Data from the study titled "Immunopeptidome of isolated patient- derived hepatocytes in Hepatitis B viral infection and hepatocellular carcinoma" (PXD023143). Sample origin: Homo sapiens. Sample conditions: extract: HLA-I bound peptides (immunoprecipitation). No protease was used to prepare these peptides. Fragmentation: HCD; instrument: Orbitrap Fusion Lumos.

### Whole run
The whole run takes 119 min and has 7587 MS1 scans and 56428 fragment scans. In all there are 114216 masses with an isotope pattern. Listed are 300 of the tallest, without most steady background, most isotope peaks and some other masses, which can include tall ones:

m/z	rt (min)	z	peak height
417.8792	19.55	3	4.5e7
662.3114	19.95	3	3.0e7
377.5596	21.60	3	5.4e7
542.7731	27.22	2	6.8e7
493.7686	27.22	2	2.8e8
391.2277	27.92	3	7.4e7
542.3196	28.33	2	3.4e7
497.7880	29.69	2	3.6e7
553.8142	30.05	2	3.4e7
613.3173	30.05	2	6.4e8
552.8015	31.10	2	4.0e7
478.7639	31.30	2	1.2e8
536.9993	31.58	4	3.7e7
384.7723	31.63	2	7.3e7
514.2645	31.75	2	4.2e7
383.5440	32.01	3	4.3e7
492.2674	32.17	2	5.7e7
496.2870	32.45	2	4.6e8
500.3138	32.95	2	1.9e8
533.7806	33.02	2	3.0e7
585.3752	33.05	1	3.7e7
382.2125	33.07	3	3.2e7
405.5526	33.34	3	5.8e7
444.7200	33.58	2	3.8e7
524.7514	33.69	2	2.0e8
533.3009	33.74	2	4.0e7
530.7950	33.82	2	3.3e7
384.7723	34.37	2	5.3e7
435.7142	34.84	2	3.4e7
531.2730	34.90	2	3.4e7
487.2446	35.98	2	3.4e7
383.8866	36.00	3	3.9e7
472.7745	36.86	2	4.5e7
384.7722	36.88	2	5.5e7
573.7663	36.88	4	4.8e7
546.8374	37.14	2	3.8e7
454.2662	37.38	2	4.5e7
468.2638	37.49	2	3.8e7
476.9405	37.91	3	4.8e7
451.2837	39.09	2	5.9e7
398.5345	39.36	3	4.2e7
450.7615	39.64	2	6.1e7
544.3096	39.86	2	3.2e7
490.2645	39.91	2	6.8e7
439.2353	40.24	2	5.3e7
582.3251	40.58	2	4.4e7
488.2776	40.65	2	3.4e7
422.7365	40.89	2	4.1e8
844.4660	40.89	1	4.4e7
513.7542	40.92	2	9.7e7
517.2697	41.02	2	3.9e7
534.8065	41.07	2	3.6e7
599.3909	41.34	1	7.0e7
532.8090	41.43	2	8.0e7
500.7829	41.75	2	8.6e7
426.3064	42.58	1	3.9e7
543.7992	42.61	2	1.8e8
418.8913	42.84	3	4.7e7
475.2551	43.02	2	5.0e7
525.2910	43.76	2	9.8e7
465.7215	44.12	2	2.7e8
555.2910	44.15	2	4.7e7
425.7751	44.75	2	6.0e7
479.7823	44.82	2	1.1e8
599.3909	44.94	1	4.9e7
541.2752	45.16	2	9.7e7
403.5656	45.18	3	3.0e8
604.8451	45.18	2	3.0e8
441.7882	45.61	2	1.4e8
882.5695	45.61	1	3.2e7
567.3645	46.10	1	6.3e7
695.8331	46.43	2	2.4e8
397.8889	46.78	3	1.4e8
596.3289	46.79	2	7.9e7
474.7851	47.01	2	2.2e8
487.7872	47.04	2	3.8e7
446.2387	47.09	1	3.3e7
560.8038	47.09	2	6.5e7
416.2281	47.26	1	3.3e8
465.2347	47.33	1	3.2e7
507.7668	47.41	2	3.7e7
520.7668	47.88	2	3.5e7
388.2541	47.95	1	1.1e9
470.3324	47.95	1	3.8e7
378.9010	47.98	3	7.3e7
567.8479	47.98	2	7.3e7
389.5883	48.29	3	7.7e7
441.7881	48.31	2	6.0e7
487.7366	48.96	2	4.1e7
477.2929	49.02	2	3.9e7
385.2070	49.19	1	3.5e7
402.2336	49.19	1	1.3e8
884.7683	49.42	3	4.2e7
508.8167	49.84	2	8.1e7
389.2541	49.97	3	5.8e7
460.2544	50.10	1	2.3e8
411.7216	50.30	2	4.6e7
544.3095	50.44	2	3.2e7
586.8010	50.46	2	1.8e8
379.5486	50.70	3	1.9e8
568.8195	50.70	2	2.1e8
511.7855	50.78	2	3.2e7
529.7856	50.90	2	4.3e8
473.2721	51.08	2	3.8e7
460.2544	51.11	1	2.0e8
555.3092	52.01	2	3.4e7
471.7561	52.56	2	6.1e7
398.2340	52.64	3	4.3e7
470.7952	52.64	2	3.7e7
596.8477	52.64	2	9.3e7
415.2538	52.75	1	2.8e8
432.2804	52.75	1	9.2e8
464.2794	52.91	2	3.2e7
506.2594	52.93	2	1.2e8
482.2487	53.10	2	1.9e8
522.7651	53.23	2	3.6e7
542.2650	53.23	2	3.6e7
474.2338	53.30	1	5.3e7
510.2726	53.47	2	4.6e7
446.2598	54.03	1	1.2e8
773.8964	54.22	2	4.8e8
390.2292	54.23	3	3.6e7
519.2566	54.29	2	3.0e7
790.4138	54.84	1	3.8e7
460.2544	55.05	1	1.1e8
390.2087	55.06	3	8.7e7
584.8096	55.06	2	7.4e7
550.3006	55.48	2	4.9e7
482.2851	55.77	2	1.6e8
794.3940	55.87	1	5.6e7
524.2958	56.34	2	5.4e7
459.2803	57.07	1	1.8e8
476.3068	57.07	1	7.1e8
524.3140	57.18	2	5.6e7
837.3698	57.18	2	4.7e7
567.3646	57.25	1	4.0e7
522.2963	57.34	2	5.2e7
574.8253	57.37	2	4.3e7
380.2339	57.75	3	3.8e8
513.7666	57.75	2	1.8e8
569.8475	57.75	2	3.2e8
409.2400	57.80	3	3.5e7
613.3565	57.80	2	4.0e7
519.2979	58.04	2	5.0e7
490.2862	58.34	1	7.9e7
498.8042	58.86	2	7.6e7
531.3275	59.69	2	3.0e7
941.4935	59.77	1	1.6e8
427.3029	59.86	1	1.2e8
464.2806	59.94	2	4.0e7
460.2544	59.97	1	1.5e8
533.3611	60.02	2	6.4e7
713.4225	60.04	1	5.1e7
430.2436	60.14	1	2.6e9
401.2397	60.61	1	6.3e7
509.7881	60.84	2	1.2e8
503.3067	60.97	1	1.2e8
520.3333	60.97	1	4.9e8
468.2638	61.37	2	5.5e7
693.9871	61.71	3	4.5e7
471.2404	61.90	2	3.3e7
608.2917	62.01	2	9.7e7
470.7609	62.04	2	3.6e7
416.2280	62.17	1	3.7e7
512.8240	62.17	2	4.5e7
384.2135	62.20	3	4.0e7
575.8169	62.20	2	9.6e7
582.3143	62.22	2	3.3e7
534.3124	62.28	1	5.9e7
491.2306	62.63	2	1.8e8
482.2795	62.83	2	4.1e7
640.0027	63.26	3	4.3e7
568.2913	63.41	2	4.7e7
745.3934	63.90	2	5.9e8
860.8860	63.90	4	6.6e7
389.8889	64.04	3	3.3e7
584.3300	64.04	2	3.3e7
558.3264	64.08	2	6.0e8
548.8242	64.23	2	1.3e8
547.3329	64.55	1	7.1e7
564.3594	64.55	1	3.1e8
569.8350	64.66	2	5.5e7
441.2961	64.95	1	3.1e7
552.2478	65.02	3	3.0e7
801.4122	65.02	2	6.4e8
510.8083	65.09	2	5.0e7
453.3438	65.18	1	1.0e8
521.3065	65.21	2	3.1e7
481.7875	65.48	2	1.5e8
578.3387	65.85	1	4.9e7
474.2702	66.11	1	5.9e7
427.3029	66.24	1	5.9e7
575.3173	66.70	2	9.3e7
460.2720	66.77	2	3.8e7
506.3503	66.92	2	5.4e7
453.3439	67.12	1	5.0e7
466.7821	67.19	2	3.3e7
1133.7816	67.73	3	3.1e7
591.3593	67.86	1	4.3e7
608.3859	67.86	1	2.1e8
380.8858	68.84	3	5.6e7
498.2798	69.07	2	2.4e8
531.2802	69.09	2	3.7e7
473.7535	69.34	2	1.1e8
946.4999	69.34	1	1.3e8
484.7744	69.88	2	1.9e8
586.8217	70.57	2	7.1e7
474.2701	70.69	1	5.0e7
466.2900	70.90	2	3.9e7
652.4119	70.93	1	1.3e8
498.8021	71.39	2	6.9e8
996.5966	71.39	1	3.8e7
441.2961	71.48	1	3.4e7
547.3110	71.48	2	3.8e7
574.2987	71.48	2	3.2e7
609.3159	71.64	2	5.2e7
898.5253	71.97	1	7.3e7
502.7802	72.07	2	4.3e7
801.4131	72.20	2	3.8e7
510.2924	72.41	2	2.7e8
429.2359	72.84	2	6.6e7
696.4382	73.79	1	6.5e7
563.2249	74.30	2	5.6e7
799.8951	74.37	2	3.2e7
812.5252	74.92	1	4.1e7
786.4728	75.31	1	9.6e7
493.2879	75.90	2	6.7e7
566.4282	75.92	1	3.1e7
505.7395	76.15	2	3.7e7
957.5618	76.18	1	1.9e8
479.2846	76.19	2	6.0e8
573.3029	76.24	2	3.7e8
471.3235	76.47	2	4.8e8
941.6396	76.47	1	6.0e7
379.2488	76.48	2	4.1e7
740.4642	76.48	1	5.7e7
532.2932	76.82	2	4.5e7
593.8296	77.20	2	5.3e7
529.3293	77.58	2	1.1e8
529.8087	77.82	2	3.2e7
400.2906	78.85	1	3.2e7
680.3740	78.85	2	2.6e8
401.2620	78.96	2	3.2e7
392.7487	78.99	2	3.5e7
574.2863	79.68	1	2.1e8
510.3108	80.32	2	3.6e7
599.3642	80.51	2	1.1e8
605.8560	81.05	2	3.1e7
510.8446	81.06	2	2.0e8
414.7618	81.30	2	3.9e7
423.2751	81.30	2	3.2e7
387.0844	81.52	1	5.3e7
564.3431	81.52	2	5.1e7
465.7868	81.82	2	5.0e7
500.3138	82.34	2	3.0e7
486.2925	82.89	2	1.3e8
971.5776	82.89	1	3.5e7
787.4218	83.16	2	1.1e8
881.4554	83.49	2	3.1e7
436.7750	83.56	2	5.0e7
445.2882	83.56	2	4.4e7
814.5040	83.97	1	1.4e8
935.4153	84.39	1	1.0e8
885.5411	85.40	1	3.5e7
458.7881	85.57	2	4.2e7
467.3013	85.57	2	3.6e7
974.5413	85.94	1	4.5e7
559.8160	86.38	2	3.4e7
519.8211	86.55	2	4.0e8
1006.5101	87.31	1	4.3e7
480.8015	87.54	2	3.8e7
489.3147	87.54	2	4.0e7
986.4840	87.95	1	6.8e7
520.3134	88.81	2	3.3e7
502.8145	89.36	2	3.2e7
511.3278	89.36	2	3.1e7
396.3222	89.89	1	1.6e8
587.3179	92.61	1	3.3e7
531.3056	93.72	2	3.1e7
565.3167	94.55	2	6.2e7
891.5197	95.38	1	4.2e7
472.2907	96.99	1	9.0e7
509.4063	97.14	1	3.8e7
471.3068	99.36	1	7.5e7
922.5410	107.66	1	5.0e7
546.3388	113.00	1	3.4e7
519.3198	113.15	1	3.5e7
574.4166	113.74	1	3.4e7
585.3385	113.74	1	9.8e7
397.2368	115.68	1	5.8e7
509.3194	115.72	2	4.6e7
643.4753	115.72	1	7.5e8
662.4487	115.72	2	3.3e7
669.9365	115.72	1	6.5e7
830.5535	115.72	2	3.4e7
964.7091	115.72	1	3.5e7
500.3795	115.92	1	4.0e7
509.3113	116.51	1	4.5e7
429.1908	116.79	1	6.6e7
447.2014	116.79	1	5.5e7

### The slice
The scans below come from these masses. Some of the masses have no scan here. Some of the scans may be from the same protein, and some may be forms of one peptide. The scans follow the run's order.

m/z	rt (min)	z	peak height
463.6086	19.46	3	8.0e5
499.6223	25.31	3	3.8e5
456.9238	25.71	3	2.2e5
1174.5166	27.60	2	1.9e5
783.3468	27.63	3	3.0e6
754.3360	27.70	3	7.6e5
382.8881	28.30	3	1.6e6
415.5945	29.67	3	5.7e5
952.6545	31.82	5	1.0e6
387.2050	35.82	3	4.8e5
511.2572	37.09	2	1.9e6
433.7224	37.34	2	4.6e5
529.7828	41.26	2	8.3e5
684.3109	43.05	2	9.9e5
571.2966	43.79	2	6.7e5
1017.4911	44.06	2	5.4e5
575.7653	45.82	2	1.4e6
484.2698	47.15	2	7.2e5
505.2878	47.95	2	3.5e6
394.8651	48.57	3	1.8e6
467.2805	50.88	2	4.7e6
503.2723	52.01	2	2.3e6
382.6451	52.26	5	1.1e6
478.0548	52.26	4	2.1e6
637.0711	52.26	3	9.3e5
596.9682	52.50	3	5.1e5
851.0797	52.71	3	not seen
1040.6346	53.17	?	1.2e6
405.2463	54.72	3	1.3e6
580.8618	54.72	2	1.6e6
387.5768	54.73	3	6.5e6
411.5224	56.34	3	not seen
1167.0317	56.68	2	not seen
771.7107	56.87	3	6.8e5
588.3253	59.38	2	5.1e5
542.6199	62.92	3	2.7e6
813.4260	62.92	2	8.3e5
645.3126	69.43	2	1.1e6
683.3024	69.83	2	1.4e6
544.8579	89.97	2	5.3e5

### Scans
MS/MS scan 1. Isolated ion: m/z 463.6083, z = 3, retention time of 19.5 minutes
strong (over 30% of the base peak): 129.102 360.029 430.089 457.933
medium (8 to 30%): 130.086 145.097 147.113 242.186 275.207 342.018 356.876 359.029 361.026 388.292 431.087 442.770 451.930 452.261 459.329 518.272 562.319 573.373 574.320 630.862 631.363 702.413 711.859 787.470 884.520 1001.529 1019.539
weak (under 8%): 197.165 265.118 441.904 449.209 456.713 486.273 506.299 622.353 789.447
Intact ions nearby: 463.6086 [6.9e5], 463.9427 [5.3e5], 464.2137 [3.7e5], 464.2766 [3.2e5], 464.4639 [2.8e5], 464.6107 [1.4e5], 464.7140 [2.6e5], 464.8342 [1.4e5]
Interpreted peaks: {"147.113": "y1", "275.207": "y2", "388.292": "y3", "459.329": "y4", "573.373": "y5", "702.413": "y6", "789.447": "y7", "1019.539": "y9", "574.320": "y10^2", "630.862": "y11^2", "242.186": "b2", "1001.529": "b9", "129.102": "y1-H2O", "130.086": "y1-NH3", "622.353": "y11-NH3^2", "457.933": "prec-NH3^3", "631.363": "y11^2 13C"}
Match: KLKETSENALKK (confident)
From: Heat shock 70 kDa protein 4L (HSPA4L, O95757)
Probable second peptide in the scan: KTYIPPKGETKK, 3+, precursor 463.94. Ions: b4 506.299, y5 562.319, y7 787.470, y8 884.520

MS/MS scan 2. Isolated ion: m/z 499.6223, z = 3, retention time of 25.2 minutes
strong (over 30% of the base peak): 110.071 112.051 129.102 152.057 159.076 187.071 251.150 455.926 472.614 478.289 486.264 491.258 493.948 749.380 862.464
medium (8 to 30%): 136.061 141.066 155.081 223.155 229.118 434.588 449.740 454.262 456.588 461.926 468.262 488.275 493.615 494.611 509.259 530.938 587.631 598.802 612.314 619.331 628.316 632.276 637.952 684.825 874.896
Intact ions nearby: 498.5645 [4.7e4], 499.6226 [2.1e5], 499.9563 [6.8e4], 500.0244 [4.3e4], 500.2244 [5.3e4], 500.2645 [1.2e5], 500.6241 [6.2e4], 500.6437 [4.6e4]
Interpreted peaks: none made
Match: none found

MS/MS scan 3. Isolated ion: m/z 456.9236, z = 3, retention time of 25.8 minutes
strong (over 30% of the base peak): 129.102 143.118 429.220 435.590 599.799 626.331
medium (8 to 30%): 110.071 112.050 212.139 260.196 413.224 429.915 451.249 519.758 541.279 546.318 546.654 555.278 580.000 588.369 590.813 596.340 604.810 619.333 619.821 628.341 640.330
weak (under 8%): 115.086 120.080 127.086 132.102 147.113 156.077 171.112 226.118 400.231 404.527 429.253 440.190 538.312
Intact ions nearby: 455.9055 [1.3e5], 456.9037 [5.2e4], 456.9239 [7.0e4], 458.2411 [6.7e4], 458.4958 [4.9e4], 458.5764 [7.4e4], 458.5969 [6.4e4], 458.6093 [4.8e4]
Interpreted peaks: {"132.102": "y1", "260.196": "y2", "588.369": "y5", "555.278": "b9^2", "619.333": "b10^2", "538.312": "y9-H2O^2", "212.139": "b2-CH4SO", "435.590": "prec-CH4SO^3", "451.249": "prec-NH3^3", "120.080": "F immonium"}
Match: M[Oxidation]KETFKEKAKL (fairly confident)
From: Peroxisomal trans-2-enoyl-CoA reductase (PECR, Q9BY49)

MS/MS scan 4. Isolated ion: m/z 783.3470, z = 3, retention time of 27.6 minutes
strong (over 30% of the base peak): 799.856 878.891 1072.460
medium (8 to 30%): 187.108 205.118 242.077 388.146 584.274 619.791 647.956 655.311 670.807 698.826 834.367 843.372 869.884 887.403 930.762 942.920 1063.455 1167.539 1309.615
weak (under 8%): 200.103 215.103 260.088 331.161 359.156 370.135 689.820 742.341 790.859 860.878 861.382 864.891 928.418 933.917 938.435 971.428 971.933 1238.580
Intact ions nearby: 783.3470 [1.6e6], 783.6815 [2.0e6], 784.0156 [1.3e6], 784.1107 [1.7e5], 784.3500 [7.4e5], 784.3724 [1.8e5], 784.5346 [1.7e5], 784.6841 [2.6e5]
Interpreted peaks: {"205.118": "y2", "938.435": "b9", "1167.539": "b11", "584.274": "b11^2", "1238.580": "b12", "619.791": "b12^2", "1309.615": "b13", "655.311": "b13^2", "698.826": "b14^2", "742.341": "b15^2", "799.856": "b16^2", "843.372": "b17^2", "878.891": "b18^2", "942.920": "b19^2", "971.428": "b20^2", "1072.460": "b22^2", "187.108": "y2-H2O", "689.820": "b14-H2O^2", "790.859": "b16-H2O^2", "834.367": "b17-H2O^2", "869.884": "b18-H2O^2", "933.917": "b19-H2O^2", "1063.455": "b22-H2O^2", "200.103": "internal-QA", "215.103": "internal-DV", "242.077": "internal-GSD-H2O", "260.088": "internal-GSD", "359.156": "internal-GSDV", "388.146": "internal-QGSD", "971.933": "b20^2 13C"}
Match: SSDRKGGSYTQAASSDSAQGSDVS (confident)
From: HLA class I histocompatibility antigen, A alpha chain (HLA-A, P04439)

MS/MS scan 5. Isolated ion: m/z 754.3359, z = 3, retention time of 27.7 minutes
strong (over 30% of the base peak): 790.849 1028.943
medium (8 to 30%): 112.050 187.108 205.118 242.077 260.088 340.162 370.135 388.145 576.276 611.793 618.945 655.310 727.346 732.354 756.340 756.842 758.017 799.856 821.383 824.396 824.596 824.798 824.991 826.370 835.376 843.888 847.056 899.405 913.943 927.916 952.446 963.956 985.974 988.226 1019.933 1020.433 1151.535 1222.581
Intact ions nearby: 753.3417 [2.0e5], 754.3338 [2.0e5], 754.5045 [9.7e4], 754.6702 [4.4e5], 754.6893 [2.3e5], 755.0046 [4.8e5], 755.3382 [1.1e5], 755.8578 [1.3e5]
Against scan 4, the neutral mass is about 87.03 Da lighter. Shared peaks include that scan's y2. Moved by the same mass, divided by the ion's charge: scan 4's b12 to 1151.535 (b11 here), b12^2 to 576.276 (b11^2 here), b13 to 1222.581 (b12 here), b13^2 to 611.793 (b12^2 here), b14^2 to 655.310 (b13^2 here).
Interpreted peaks: {"205.118": "y2", "952.446": "b9", "1151.535": "b11", "576.276": "b11^2", "1222.581": "b12", "611.793": "b12^2", "655.310": "b13^2", "756.340": "b15^2", "799.856": "b16^2", "835.376": "b17^2", "899.405": "b18^2", "927.916": "b19^2", "1028.943": "b21^2", "187.108": "y2-H2O", "790.849": "b16-H2O^2", "826.370": "b17-H2O^2", "1019.933": "b21-H2O^2", "1020.433": "b21-NH3^2", "242.077": "internal-GSD-H2O", "260.088": "internal-GSD", "388.145": "internal-QGSD", "756.842": "b15^2 13C"}
Match: SDRKGGSYTQAASSDSAQGSDVS (fairly confident)
From: HLA class I histocompatibility antigen, A alpha chain (HLA-A, P04439)

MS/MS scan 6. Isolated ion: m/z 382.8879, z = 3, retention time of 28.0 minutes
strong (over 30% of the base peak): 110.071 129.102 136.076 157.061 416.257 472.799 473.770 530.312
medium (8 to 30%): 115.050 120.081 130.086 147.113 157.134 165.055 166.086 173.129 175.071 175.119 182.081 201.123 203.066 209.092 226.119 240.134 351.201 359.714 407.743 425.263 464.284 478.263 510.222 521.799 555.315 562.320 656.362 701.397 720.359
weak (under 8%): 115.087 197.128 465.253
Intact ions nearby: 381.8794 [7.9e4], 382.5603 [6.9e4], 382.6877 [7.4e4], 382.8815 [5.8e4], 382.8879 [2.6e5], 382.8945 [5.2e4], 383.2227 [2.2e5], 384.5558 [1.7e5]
Interpreted peaks: {"425.263": "y3", "562.320": "y4", "359.714": "y5^2", "416.257": "y6^2", "472.799": "y7^2", "530.312": "y8^2", "203.066": "b2", "701.397": "y5-NH3", "351.201": "y5-NH3^2", "407.743": "y6-NH3^2", "464.284": "y7-NH3^2", "521.799": "y8-NH3^2", "175.071": "a2", "110.071": "H immonium"}
Match: SDLLRHHRI (tentative); else SDLIRHHRI (tentative)
From: Zinc finger and SCAN domain-containing protein 26 (ZSCAN26, Q16670) (or a close relative)

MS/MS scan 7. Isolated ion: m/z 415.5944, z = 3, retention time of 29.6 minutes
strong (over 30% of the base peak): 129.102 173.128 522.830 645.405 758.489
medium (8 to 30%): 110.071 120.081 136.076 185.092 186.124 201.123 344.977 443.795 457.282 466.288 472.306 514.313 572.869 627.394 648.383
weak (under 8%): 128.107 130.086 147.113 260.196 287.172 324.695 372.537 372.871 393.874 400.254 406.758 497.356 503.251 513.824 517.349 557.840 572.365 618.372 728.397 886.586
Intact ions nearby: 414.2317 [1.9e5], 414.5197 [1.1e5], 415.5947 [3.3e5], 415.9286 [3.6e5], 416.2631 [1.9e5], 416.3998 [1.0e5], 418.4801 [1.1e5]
Interpreted peaks: {"260.196": "y2", "517.349": "y4", "645.405": "y5", "758.489": "y6", "886.586": "y7", "443.795": "y7^2", "472.306": "y8^2", "522.830": "y9^2", "572.365": "y10^2", "201.123": "b2", "627.394": "y5-H2O", "513.824": "y9-H2O^2", "514.313": "y9-NH3^2", "173.128": "a2", "186.124": "internal-GK", "287.172": "internal-TGK", "400.254": "internal-TGKI"}
Match: TVTGKIQRTKL (confident)
From: Acyl-coenzyme A synthetase ACSM2B, mitochondrial (ACSM2B, Q68CK6)

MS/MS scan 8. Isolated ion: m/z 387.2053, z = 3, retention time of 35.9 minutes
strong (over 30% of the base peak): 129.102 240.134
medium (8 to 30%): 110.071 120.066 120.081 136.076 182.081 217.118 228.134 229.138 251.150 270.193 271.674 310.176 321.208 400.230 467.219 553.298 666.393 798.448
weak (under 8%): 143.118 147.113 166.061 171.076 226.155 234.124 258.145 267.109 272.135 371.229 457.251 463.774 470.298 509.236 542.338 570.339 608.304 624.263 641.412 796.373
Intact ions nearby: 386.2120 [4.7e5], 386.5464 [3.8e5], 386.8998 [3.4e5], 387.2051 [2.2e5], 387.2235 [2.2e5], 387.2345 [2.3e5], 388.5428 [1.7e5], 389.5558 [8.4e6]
Interpreted peaks: {"182.081": "y1", "310.176": "y2", "796.373": "y6", "467.219": "y7^2", "110.071": "H immonium", "136.076": "Y immonium"}
Match: IIHEEVEKY (fairly confident)
From: Interferon-induced GTP-binding protein Mx2 (MX2, P20592)

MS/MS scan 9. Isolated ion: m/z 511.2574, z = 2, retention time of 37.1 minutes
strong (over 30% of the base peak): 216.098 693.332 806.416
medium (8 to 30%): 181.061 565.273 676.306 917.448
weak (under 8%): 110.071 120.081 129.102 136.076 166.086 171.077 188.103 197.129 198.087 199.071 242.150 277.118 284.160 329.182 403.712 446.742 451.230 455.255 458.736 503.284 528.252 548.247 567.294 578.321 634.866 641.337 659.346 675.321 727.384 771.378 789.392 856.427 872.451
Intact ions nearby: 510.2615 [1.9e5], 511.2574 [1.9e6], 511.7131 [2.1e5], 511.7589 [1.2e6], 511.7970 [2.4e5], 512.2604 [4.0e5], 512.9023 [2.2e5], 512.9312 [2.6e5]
Interpreted peaks: {"166.086": "y1", "451.230": "y3", "565.273": "y4", "693.332": "y5", "806.416": "y6", "403.712": "y6^2", "216.098": "b2", "329.182": "b3", "727.384": "b6", "856.427": "b7", "277.118": "y2-H2O", "548.247": "y4-NH3", "675.321": "y5-H2O", "676.306": "y5-NH3", "789.392": "y6-NH3", "917.448": "y7-NH3", "458.736": "y7-H2O^2", "198.087": "b2-H2O", "199.071": "b2-NH3", "188.103": "a2", "242.150": "internal-QI", "528.252": "internal-QNRE", "120.081": "F immonium"}
Match: SQIQNREF (confident)
From: Antiviral innate immune response receptor RIG-I (RIGI, O95786)

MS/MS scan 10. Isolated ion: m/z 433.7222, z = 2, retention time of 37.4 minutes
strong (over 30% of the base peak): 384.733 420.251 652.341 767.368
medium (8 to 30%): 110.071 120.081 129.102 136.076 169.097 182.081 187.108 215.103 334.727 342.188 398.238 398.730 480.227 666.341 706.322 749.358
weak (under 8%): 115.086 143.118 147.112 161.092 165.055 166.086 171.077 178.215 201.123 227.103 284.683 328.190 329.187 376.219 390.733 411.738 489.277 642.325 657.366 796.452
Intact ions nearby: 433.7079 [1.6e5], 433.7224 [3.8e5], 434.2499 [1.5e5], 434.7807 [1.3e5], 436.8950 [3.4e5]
Interpreted peaks: {"182.081": "y1", "652.341": "y6", "767.368": "y7", "215.103": "b2", "749.358": "y7-H2O", "187.108": "a2", "136.076": "Y immonium"}
Match: VDGGRSLY (leaning); else VDLSNRY (doubtful)
From: Peroxisomal trans-2-enoyl-CoA reductase (PECR, Q9BY49), if the peptide is right

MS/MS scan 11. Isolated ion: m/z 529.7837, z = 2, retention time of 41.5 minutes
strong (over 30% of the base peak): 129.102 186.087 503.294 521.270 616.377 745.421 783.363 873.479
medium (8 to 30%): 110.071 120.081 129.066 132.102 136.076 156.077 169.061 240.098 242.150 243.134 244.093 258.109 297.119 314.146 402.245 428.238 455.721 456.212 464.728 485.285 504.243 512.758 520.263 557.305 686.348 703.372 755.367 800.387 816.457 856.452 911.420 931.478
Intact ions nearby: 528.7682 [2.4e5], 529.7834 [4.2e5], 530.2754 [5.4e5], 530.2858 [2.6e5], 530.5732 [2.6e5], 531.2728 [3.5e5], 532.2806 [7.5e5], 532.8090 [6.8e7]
Interpreted peaks: {"132.102": "y1", "402.245": "y3", "503.294": "y4", "616.377": "y5", "745.421": "y6", "873.479": "y7", "186.087": "b2", "314.146": "b3", "485.285": "y4-H2O", "856.452": "y7-NH3", "428.238": "y7-H2O^2", "169.061": "b2-NH3", "297.119": "b3-NH3", "455.721": "b8-NH3^2", "521.270": "prec-NH3^2", "240.098": "internal-QE-H2O", "243.134": "internal-EI", "258.109": "internal-QE"}
Match: GQQEITNRL (confident)
From: Interferon-induced GTP-binding protein Mx2 (MX2, P20592)
Probable second peptide in the scan: QDLERASQL, 2+, precursor 530.28. Ions: b2 244.093, y6 703.372, b7 800.387, y7 816.457, y8 931.478

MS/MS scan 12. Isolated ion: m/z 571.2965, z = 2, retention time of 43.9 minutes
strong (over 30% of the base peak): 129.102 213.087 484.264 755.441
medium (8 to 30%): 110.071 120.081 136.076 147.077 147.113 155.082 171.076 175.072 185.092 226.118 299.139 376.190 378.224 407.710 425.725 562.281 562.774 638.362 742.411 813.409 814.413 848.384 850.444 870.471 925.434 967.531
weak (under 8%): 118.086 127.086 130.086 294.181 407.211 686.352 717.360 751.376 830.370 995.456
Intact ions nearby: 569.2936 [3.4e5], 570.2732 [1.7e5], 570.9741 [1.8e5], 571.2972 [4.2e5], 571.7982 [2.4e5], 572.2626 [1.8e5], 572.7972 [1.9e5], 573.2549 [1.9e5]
Interpreted peaks: {"118.086": "y1", "755.441": "y7", "378.224": "y7^2", "870.471": "y8", "484.264": "y9^2", "175.072": "b2", "925.434": "b9", "147.077": "a2", "185.092": "internal-SP", "213.087": "internal-PD", "638.362": "internal-PVRGEV"}
Match: SSPDPVRGEVV (confident)
From: Acyl-coenzyme A synthetase ACSM2B, mitochondrial (ACSM2B, Q68CK6) (or a close relative)

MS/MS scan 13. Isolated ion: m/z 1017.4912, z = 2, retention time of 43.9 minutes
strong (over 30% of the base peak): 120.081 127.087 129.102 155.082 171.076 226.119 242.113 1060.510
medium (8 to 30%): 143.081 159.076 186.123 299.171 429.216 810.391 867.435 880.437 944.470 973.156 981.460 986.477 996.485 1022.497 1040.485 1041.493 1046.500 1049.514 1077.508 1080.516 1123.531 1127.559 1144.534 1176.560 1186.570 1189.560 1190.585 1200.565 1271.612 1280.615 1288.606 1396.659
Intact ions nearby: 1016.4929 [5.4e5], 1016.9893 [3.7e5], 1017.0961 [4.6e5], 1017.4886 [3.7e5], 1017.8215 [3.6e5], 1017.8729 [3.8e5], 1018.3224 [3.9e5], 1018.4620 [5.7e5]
Interpreted peaks: none made
Match: no peptide assigned

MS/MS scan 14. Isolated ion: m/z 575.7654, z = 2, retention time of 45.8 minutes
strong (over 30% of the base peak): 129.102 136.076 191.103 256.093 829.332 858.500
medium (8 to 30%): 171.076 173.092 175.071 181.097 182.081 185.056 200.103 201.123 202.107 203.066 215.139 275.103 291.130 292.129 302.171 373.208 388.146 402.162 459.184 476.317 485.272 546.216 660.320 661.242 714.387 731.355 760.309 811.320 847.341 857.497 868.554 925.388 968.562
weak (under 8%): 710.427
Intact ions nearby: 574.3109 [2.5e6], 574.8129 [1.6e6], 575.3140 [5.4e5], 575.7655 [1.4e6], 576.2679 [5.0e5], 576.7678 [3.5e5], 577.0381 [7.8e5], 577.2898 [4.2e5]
Interpreted peaks: {"191.103": "y2", "203.066": "b2", "402.162": "b4", "459.184": "b5", "546.216": "b6", "661.242": "b7", "760.309": "b8", "847.341": "b9", "173.092": "y2-H2O", "373.208": "y4-H2O", "731.355": "y8-H2O", "185.056": "b2-H2O", "256.093": "b3-H2O", "829.332": "b9-H2O", "175.071": "a2", "200.103": "internal-AQ", "201.123": "internal-SL", "215.139": "internal-LT", "302.171": "internal-SLT", "388.146": "internal-QGSD"}
Match: DSAQGSDVSLTA (confident)
From: HLA class I histocompatibility antigen, A alpha chain (HLA-A, P04439) (or a close relative)

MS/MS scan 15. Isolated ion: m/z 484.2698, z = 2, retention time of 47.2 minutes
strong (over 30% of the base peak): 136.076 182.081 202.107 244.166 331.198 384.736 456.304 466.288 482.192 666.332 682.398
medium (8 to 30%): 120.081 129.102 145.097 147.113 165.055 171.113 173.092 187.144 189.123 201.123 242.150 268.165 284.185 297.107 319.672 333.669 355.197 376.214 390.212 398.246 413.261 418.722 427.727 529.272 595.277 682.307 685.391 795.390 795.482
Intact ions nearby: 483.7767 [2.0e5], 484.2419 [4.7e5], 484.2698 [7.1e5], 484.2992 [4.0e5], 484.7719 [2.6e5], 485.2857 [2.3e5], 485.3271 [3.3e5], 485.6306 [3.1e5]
Interpreted peaks: {"189.123": "y2", "682.398": "y6", "795.482": "y7", "398.246": "y7^2", "529.272": "b5", "666.332": "b6", "333.669": "b6^2", "390.212": "b7^2", "418.722": "b8^2", "171.113": "y2-H2O"}
Match: GDLSRHLGL (confident)
From: Abnormal spindle-like microcephaly-associated protein (ASPM, Q8IZT6)

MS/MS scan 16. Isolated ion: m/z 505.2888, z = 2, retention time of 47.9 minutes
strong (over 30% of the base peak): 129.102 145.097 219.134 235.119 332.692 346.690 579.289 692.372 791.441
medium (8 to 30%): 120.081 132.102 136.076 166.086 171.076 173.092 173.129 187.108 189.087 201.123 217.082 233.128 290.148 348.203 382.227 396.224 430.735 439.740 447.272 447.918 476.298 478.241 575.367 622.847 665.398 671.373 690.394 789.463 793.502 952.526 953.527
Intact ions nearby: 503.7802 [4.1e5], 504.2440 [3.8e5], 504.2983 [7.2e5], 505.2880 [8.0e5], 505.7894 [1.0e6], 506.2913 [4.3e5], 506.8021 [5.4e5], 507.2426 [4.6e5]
Interpreted peaks: {"132.102": "y1", "219.134": "y2", "665.398": "y6", "217.082": "b2", "579.289": "b5", "290.148": "b5^2", "692.372": "b6", "346.690": "b6^2", "791.441": "b7", "396.224": "b7^2", "439.740": "b8^2", "201.123": "y2-H2O", "430.735": "b8-H2O^2", "189.087": "a2", "187.108": "internal-VS", "235.119": "internal-PH", "348.203": "internal-PHL", "447.272": "internal-PHLV", "476.298": "internal-KPHL", "478.241": "internal-DKPH"}
Match: TDKPHLVSL (confident)
From: Pleckstrin homology-like domain family B member 1 (PHLDB1, Q86UU1)

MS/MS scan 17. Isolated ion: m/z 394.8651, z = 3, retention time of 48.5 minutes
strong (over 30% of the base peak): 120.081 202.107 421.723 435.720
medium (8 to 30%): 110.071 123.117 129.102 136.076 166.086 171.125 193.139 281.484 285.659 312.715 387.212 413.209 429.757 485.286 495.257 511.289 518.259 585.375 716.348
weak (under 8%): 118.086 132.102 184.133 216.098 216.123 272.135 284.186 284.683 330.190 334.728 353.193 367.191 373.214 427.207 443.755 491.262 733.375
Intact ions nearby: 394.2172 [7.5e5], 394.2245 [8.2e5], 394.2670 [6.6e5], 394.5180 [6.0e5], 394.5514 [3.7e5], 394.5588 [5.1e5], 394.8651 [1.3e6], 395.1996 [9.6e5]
Interpreted peaks: {"166.086": "y1", "272.135": "b2", "285.659": "b5^2", "733.375": "b6", "367.191": "b6^2", "435.720": "b7^2", "716.348": "b6-NH3", "427.207": "b7-NH3^2", "110.071": "H immonium", "120.081": "F immonium", "136.076": "Y immonium"}
Match: RDAARYHFF (confident)
From: Twinfilin-2 (TWF2, Q6IBS0)

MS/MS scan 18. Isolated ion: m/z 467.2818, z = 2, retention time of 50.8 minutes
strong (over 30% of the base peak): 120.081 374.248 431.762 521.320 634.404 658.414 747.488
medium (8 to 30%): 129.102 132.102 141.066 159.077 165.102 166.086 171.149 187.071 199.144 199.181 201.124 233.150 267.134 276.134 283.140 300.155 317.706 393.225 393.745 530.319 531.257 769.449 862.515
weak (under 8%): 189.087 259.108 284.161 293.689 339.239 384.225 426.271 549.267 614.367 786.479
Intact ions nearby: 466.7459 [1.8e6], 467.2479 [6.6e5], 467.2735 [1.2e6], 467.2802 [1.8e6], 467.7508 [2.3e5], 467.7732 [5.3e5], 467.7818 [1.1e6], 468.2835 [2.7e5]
Interpreted peaks: {"166.086": "y1", "393.225": "y3", "521.320": "y4", "634.404": "y5", "317.706": "y5^2", "747.488": "y6", "374.248": "y6^2", "862.515": "y7", "431.762": "y7^2", "187.071": "b2", "300.155": "b3", "159.077": "a2", "120.081": "F immonium"}
Match: ADLLKRAF (confident)
From: DNA-dependent protein kinase catalytic subunit (PRKDC, P78527)

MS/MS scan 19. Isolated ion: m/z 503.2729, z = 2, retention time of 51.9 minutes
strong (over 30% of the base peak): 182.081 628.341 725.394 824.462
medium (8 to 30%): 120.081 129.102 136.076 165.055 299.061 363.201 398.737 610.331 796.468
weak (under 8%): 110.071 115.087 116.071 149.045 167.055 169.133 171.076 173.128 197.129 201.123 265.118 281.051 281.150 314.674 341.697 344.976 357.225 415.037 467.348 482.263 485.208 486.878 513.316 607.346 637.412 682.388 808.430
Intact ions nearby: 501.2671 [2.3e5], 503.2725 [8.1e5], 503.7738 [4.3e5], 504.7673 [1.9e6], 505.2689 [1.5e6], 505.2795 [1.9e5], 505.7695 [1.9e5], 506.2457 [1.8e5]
Interpreted peaks: {"182.081": "y1", "281.150": "y2", "201.123": "b2", "357.225": "b3", "513.316": "b5", "628.341": "b6", "314.674": "b6^2", "725.394": "b7", "363.201": "b7^2", "824.462": "b8", "610.331": "b6-H2O", "173.128": "a2", "796.468": "a8", "169.133": "internal-PV-CO", "197.129": "internal-PV", "136.076": "Y immonium"}
Match: SLRVGDPVY (confident)
From: Mitochondrial amidoxime reducing component 2 (MTARC2, Q969Z3)

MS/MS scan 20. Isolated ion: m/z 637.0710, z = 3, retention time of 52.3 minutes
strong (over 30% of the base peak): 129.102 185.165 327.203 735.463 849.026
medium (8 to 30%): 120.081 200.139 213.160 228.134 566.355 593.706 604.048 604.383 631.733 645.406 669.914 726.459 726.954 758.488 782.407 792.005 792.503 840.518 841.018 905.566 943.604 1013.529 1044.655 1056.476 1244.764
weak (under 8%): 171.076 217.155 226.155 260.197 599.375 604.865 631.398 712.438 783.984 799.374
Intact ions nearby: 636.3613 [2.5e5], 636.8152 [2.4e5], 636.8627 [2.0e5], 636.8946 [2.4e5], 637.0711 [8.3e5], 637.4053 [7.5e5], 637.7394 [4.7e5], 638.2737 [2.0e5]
Against scan 7, this peptide measures about 664.43 Da heavier. Recurring here: that scan's y2, y5 and y6.
Interpreted peaks: {"260.197": "y2", "645.406": "y5", "758.488": "y6", "943.604": "y8", "1044.655": "y9", "1244.764": "y11", "735.463": "y13^2", "792.005": "y14^2", "849.026": "y15^2", "566.355": "y15^3", "905.566": "y16^2", "604.048": "y16^3", "213.160": "b2", "327.203": "b3", "726.459": "y13-H2O^2", "726.954": "y13-NH3^2", "840.518": "y15-NH3^2", "185.165": "a2", "631.398": "prec-NH3^3", "200.139": "internal-LN-CO", "226.155": "internal-PK", "228.134": "internal-LN", "604.383": "y16^3 13C", "631.733": "prec-NH3^3 13C", "792.503": "y14^2 13C", "841.018": "y15-NH3^2 13C"}
Match: VLNLPKTVTGKIQRTKL (confident)
From: Acyl-coenzyme A synthetase ACSM2B, mitochondrial (ACSM2B, Q68CK6)

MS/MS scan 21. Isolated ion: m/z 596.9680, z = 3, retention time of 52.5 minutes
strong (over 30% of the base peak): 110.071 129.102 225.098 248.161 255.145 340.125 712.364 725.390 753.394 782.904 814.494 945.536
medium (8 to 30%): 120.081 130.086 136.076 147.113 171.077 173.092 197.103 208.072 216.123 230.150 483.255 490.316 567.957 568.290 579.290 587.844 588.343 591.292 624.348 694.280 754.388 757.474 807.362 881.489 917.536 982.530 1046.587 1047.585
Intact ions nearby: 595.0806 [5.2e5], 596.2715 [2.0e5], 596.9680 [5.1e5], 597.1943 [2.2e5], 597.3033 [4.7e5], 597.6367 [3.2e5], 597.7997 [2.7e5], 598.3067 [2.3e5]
Interpreted peaks: {"255.145": "y2", "624.348": "y5", "753.394": "y6", "881.489": "y7", "982.530": "y8", "725.390": "y12^2", "782.904": "y13^2", "567.957": "y14^3", "225.098": "b2", "340.125": "b3", "694.280": "b6", "807.362": "b7", "483.255": "y8-NH3^2", "197.103": "a2", "591.292": "prec-NH3^3", "230.150": "internal-TK", "110.071": "H immonium", "568.290": "y14^3 13C"}
Match: SHDPEQLTKELQQHV (confident)
From: Acyl-coenzyme A synthetase ACSM2B, mitochondrial (ACSM2B, Q68CK6) (or a close relative)
Probable second peptide in the scan: RVFVVGVGMTK, 2+, precursor 596.85. Ions: y1 147.113, y2 248.161, b7 757.474, b8 814.494, b9 945.536, b10 1046.587

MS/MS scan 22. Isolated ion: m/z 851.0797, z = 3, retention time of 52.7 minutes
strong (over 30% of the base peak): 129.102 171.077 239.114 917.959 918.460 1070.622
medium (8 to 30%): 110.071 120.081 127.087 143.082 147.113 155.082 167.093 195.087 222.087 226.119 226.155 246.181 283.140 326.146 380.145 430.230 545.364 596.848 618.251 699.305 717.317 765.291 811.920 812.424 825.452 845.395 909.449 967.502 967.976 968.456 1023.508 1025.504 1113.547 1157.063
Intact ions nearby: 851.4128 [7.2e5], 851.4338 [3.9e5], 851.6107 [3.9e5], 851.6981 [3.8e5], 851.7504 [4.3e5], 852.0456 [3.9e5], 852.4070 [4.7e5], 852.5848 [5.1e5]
Interpreted peaks: {"147.113": "y1", "246.181": "y2", "545.364": "y5", "1070.622": "y11", "811.920": "y15^2", "917.959": "y17^2", "967.502": "y18^2", "1113.547": "y20^2", "1157.063": "y21^2", "239.114": "b2", "326.146": "b3", "618.251": "b5", "717.317": "b6", "129.102": "y1-H2O", "909.449": "y17-NH3^2", "1023.508": "y19-NH3^2", "699.305": "b6-H2O", "226.155": "internal-PK", "380.145": "internal-SYE", "765.291": "internal-PDHDNW", "110.071": "H immonium", "812.424": "y15^2 13C", "918.460": "y17^2 13C"}
Match: THSYEVPDHDNWPKGAGDLSVVK (fairly confident)
From: Peroxisomal trans-2-enoyl-CoA reductase (PECR, Q9BY49)

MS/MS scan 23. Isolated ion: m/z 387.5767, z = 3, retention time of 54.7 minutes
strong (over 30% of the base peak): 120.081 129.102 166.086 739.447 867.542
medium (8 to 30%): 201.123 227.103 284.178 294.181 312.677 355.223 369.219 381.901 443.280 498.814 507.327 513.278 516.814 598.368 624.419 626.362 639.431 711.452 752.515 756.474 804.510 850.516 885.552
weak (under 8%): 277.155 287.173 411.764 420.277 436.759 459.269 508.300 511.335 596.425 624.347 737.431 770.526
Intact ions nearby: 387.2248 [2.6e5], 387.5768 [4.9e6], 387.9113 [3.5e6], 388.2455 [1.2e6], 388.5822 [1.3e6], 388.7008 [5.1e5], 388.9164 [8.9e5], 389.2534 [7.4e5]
Interpreted peaks: {"166.086": "y1", "294.181": "y2", "804.510": "y6", "516.814": "y8^2", "867.542": "b7", "277.155": "y2-NH3", "508.300": "y8-NH3^2", "227.103": "b2-NH3", "624.347": "b5-NH3", "312.677": "b5-NH3^2", "737.431": "b6-NH3", "369.219": "b6-NH3^2", "850.516": "b7-NH3", "381.901": "prec-NH3^3", "511.335": "internal-LQRL", "513.278": "internal-DLQR", "120.081": "F immonium"}
Match: KDLQRLLKF (confident)
From: Inositol polyphosphate 5-phosphatase OCRL (OCRL, Q01968)

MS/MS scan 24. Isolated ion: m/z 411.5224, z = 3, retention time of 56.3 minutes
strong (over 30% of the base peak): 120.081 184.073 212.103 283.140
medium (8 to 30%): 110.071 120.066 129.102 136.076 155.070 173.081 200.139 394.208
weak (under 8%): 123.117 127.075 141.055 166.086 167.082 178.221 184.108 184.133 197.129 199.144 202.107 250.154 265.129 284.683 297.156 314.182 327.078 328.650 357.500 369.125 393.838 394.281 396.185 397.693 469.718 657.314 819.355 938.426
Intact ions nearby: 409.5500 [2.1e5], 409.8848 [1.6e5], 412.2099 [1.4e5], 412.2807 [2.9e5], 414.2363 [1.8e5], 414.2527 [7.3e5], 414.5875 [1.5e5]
Interpreted peaks: {"120.066": "y1", "328.650": "b6^2", "819.355": "b7", "396.185": "y3-H2O", "110.071": "H immonium", "120.081": "F immonium", "136.076": "Y immonium"}
Match: GSHSMRYFFT (fairly confident)
From: HLA class I histocompatibility antigen, A alpha chain (HLA-A, P04439)

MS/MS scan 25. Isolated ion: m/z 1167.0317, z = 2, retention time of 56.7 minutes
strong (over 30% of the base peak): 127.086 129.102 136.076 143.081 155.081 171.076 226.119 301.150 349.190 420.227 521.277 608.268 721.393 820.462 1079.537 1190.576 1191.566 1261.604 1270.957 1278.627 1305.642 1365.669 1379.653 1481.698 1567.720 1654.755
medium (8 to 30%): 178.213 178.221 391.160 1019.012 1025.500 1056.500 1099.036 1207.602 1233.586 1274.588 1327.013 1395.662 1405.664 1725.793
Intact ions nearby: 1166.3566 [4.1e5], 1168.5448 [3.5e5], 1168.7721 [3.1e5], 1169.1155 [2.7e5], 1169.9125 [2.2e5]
Interpreted peaks: {"349.190": "y3", "420.227": "y4", "521.277": "y5", "721.393": "y7", "820.462": "y8", "1079.537": "y11", "1207.602": "y12", "1278.627": "y13", "1365.669": "y14", "1567.720": "y16", "1654.755": "y17", "1725.793": "y18", "608.268": "b6", "1190.576": "y12-NH3", "1261.604": "y13-NH3", "391.160": "b4-H2O", "143.081": "internal-AA", "301.150": "internal-TQA", "136.076": "Y immonium"}
Match: GSYTQAASSDSAQGSDVSLTACKV (confident)
From: HLA class I histocompatibility antigen, A alpha chain (HLA-A, P04439)

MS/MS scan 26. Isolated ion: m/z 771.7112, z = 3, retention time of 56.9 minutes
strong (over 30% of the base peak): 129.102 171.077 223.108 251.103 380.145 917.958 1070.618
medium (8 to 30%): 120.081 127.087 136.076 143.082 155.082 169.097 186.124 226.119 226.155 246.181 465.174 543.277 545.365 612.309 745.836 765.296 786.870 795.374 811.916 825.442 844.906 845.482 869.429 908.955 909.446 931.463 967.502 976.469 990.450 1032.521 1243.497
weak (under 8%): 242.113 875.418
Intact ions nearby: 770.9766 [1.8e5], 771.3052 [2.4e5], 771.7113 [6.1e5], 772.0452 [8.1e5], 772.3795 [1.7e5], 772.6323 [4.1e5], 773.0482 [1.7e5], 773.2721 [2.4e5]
Against scan 22, the neutral mass is about 238.11 Da lighter. Recurring here: scan 22's y2, y5, y11, y15^2, y17^2 and y18^2. Moved by the same mass: scan 22's b5 to 380.145 (b3 here).
Interpreted peaks: {"246.181": "y2", "545.365": "y5", "845.482": "y9", "1070.618": "y11", "811.916": "y15^2", "869.429": "y16^2", "917.958": "y17^2", "967.502": "y18^2", "251.103": "b2", "380.145": "b3", "1243.497": "b10", "129.102": "y1-H2O", "908.955": "y17-H2O^2", "909.446": "y17-NH3^2", "223.108": "a2", "186.124": "internal-KG", "226.155": "internal-PK", "465.174": "internal-PDHD", "765.296": "internal-PDHDNW", "136.076": "Y immonium"}
Match: SYEVPDHDNWPKGAGDLSVVK (fairly confident)
From: Peroxisomal trans-2-enoyl-CoA reductase (PECR, Q9BY49)

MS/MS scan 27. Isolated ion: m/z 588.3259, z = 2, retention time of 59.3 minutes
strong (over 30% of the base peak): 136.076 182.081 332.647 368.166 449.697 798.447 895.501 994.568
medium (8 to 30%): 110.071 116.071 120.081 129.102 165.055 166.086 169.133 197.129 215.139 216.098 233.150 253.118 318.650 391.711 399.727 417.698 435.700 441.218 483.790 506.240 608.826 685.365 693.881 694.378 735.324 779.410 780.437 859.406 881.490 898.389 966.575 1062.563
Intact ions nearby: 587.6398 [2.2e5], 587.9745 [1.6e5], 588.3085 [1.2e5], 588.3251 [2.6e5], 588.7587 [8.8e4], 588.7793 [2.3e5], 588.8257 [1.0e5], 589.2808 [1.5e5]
Against scan 19, this peptide measures about 170.11 Da heavier. The peaks in common include scan 19's y1. Shifted by that mass, divided by the ion's charge: scan 19's b6 to 798.447 (b8 here), b6^2 to 399.727 (b8^2 here), b7 to 895.501 (b9 here), b8 to 994.568 (b10 here).
Interpreted peaks: {"182.081": "y1", "1062.563": "y10", "798.447": "b8", "399.727": "b8^2", "895.501": "b9", "994.568": "b10", "780.437": "b8-H2O", "966.575": "a10", "136.076": "Y immonium"}
Match: IGSLRVGDPVY (fairly confident)
From: Mitochondrial amidoxime reducing component 2 (MTARC2, Q969Z3)

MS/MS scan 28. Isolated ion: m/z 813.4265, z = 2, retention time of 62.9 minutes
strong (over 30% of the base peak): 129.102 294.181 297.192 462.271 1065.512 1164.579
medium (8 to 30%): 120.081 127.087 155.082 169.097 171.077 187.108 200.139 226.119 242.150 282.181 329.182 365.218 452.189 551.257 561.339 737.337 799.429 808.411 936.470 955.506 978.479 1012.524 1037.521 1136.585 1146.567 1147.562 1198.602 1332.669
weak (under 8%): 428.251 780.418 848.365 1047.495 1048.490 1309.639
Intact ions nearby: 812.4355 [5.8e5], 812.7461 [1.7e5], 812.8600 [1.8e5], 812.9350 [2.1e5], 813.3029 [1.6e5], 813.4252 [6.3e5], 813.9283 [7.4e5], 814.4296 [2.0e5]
Interpreted peaks: {"294.181": "y2", "365.218": "y3", "462.271": "y4", "561.339": "y5", "955.506": "y8", "1012.524": "y9", "1198.602": "y10", "187.108": "b2", "428.251": "b4", "808.411": "b7", "936.470": "b8", "1065.512": "b9", "1164.579": "b10", "1332.669": "b12", "1309.639": "y11-NH3", "169.097": "b2-H2O", "282.181": "b3-H2O", "1047.495": "b9-H2O", "1048.490": "b9-NH3", "1146.567": "b10-H2O", "1147.562": "b10-NH3", "780.418": "a7", "1037.521": "a9", "1136.585": "a10", "200.139": "internal-AK", "242.150": "internal-LQ", "297.192": "internal-PAK", "329.182": "internal-SLQ", "452.189": "internal-GHQE", "120.081": "F immonium"}
Match: VSLQWGHQEVPAKF (confident)
From: Acyl-coenzyme A synthetase ACSM2B, mitochondrial (ACSM2B, Q68CK6) (or a close relative)

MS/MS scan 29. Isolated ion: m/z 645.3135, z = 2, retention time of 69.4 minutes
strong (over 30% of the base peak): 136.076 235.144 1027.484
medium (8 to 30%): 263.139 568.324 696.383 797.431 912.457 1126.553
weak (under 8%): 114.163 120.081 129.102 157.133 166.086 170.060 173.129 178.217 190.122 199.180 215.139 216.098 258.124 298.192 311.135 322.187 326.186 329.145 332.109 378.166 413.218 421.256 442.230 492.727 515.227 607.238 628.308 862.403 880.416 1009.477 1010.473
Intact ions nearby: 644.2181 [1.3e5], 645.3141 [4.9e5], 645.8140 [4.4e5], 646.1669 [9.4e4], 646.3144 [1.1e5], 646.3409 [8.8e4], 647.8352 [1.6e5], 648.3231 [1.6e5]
Interpreted peaks: {"166.086": "y1", "322.187": "y2", "421.256": "y3", "568.324": "y4", "696.383": "y5", "797.431": "y6", "912.457": "y7", "1027.484": "y8", "1126.553": "y9", "263.139": "b2", "378.166": "b3", "1009.477": "y8-H2O", "235.144": "a2", "332.109": "internal-DDT", "120.081": "F immonium", "136.076": "Y immonium", "1010.473": "y8-H2O 13C"}
Match: YVDDTQFVRF (confident)
From: HLA class I histocompatibility antigen, A alpha chain (HLA-A, P04439) (or a close relative)

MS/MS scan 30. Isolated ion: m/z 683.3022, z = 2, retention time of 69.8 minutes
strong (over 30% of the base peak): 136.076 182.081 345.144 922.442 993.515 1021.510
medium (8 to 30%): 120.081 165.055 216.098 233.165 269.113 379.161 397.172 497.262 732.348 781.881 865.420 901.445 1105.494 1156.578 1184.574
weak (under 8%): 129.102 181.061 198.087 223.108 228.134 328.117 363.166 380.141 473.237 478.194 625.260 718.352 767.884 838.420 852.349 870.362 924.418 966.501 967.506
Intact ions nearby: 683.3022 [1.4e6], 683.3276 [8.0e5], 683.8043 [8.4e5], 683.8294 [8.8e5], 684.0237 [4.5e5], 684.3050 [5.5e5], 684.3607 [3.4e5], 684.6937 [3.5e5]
Interpreted peaks: {"182.081": "y1", "269.113": "y2", "397.172": "y3", "216.098": "b2", "363.166": "b3", "478.194": "b4", "625.260": "b5", "870.362": "b8", "379.161": "y3-H2O", "380.141": "y3-NH3", "198.087": "b2-H2O", "852.349": "b8-H2O", "120.081": "F immonium", "136.076": "Y immonium"}
Match: SQFDFSTGVQSY (confident)
From: DNA-dependent protein kinase catalytic subunit (PRKDC, P78527)
Probable second peptide in the scan: FIFREGDGVYY, 2+, precursor 683.33. Ions: y2 345.144, b7 865.420, b8 922.442, b9 1021.510, y9 1105.494, b10 1184.574

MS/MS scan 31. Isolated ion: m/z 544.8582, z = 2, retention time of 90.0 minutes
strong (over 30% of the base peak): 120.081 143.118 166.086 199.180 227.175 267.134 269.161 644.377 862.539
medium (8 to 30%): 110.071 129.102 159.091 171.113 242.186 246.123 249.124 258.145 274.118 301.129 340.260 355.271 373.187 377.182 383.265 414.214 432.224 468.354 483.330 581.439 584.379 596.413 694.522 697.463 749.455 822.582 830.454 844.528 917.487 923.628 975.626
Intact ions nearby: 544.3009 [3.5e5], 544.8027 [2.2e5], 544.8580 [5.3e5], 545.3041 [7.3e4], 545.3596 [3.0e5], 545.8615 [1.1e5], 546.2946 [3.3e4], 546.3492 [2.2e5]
Interpreted peaks: {"166.086": "y1", "267.134": "y2", "749.455": "y6", "862.539": "y7", "975.626": "y8", "227.175": "b2", "340.260": "b3", "468.354": "b4", "581.439": "b5", "694.522": "b6", "822.582": "b7", "923.628": "b8", "249.124": "y2-H2O", "377.182": "y3-H2O", "844.528": "y7-H2O", "199.180": "a2", "242.186": "internal-IK", "355.271": "internal-LIK", "483.330": "internal-KLLQ", "120.081": "F immonium"}
Match: LLIKLLQTF (confident)
From: DNA-dependent protein kinase catalytic subunit (PRKDC, P78527)
Probable second peptide in the scan: GLSWVLYHL, 2+, precursor 544.30. Ions: b2 171.113, b3 258.145, y2 269.161, y3 432.224, y5 644.377, y6 830.454, y7 917.487

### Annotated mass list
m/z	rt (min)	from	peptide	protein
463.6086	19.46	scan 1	KLKETSENALKK	HSPA4L
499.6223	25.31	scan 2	unknown	-
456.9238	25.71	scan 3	M[Oxidation]KETFKEKAKL	PECR
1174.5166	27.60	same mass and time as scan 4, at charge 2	SSDRKGGSYTQAASSDSAQGSDVS	HLA-A
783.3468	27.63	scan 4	SSDRKGGSYTQAASSDSAQGSDVS	HLA-A
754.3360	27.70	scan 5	SDRKGGSYTQAASSDSAQGSDVS	HLA-A
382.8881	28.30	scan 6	SDLLRHHRI (I or L uncertain)	ZSCAN26 (or a close relative)
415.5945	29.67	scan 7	TVTGKIQRTKL	ACSM2B
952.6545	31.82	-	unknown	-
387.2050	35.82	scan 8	IIHEEVEKY	MX2
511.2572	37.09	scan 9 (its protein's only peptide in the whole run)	SQIQNREF	RIGI (rests on one peptide)
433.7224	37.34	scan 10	VDGGRSLY (uncertain)	PECR, if the peptide is right
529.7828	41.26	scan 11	GQQEITNRL	MX2
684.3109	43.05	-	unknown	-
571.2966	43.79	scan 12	SSPDPVRGEVV	ACSM2B (or a close relative)
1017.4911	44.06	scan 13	unknown	-
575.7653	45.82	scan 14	DSAQGSDVSLTA	HLA-A (or a close relative)
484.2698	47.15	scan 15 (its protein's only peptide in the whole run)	GDLSRHLGL	ASPM (rests on one peptide)
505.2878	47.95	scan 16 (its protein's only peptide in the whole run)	TDKPHLVSL	PHLDB1 (rests on one peptide)
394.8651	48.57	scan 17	RDAARYHFF	TWF2
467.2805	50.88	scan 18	ADLLKRAF	PRKDC
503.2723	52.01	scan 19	SLRVGDPVY	MTARC2
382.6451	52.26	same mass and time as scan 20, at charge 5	VLNLPKTVTGKIQRTKL	ACSM2B
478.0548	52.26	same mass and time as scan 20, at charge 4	VLNLPKTVTGKIQRTKL	ACSM2B
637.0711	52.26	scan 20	VLNLPKTVTGKIQRTKL	ACSM2B
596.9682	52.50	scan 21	SHDPEQLTKELQQHV	ACSM2B (or a close relative)
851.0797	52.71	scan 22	THSYEVPDHDNWPKGAGDLSVVK	PECR
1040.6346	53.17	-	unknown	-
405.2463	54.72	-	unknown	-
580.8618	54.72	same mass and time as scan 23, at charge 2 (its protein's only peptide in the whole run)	KDLQRLLKF	OCRL (rests on one peptide)
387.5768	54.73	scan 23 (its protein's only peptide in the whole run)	KDLQRLLKF	OCRL (rests on one peptide)
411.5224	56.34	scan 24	GSHSMRYFFT	HLA-A
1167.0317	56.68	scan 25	GSYTQAASSDSAQGSDVSLTACKV	HLA-A
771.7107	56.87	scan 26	SYEVPDHDNWPKGAGDLSVVK	PECR
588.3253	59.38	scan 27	IGSLRVGDPVY	MTARC2
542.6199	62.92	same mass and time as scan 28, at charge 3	VSLQWGHQEVPAKF	ACSM2B (or a close relative)
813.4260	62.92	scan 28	VSLQWGHQEVPAKF	ACSM2B (or a close relative)
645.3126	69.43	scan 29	YVDDTQFVRF	HLA-A (or a close relative)
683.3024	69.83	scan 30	SQFDFSTGVQSY	PRKDC
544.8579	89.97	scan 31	LLIKLLQTF	PRKDC

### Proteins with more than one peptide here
- Scans 3, 22 and 26: 3 peptides of Peroxisomal trans-2-enoyl-CoA reductase (PECR, Q9BY49). These scans cover residues 269-291 and 293-303 of its 303 residues. Scan 10 may belong here too.
- Scans 4, 5, 14, 24, 25 and 29: 6 peptides of HLA class I histocompatibility antigen, A alpha chain (HLA-A, P04439). These scans cover residues 25-34, 51-60 and 336-365 of its 365 residues. 2 of the peptides could also come from a close relative.
- Scans 7, 12, 20, 21 and 28: 5 peptides of Acyl-coenzyme A synthetase ACSM2B, mitochondrial (ACSM2B, Q68CK6). These scans cover residues 31-44, 495-505, 517-531 and 547-563 of its 577 residues. 3 of the peptides could also come from a close relative.
- Scans 8 and 11: 2 peptides of Interferon-induced GTP-binding protein Mx2 (MX2, P20592). These scans cover residues 329-337 and 475-483 of its 715 residues.
- Scans 18, 30 and 31: 3 peptides of DNA-dependent protein kinase catalytic subunit (PRKDC, P78527). These scans cover residues 130-138, 2041-2052 and 3880-3887 of its 4128 residues.
- Scans 19 and 27: 2 peptides of Mitochondrial amidoxime reducing component 2 (MTARC2, Q969Z3). These scans cover residues 322-332 of its 335 residues.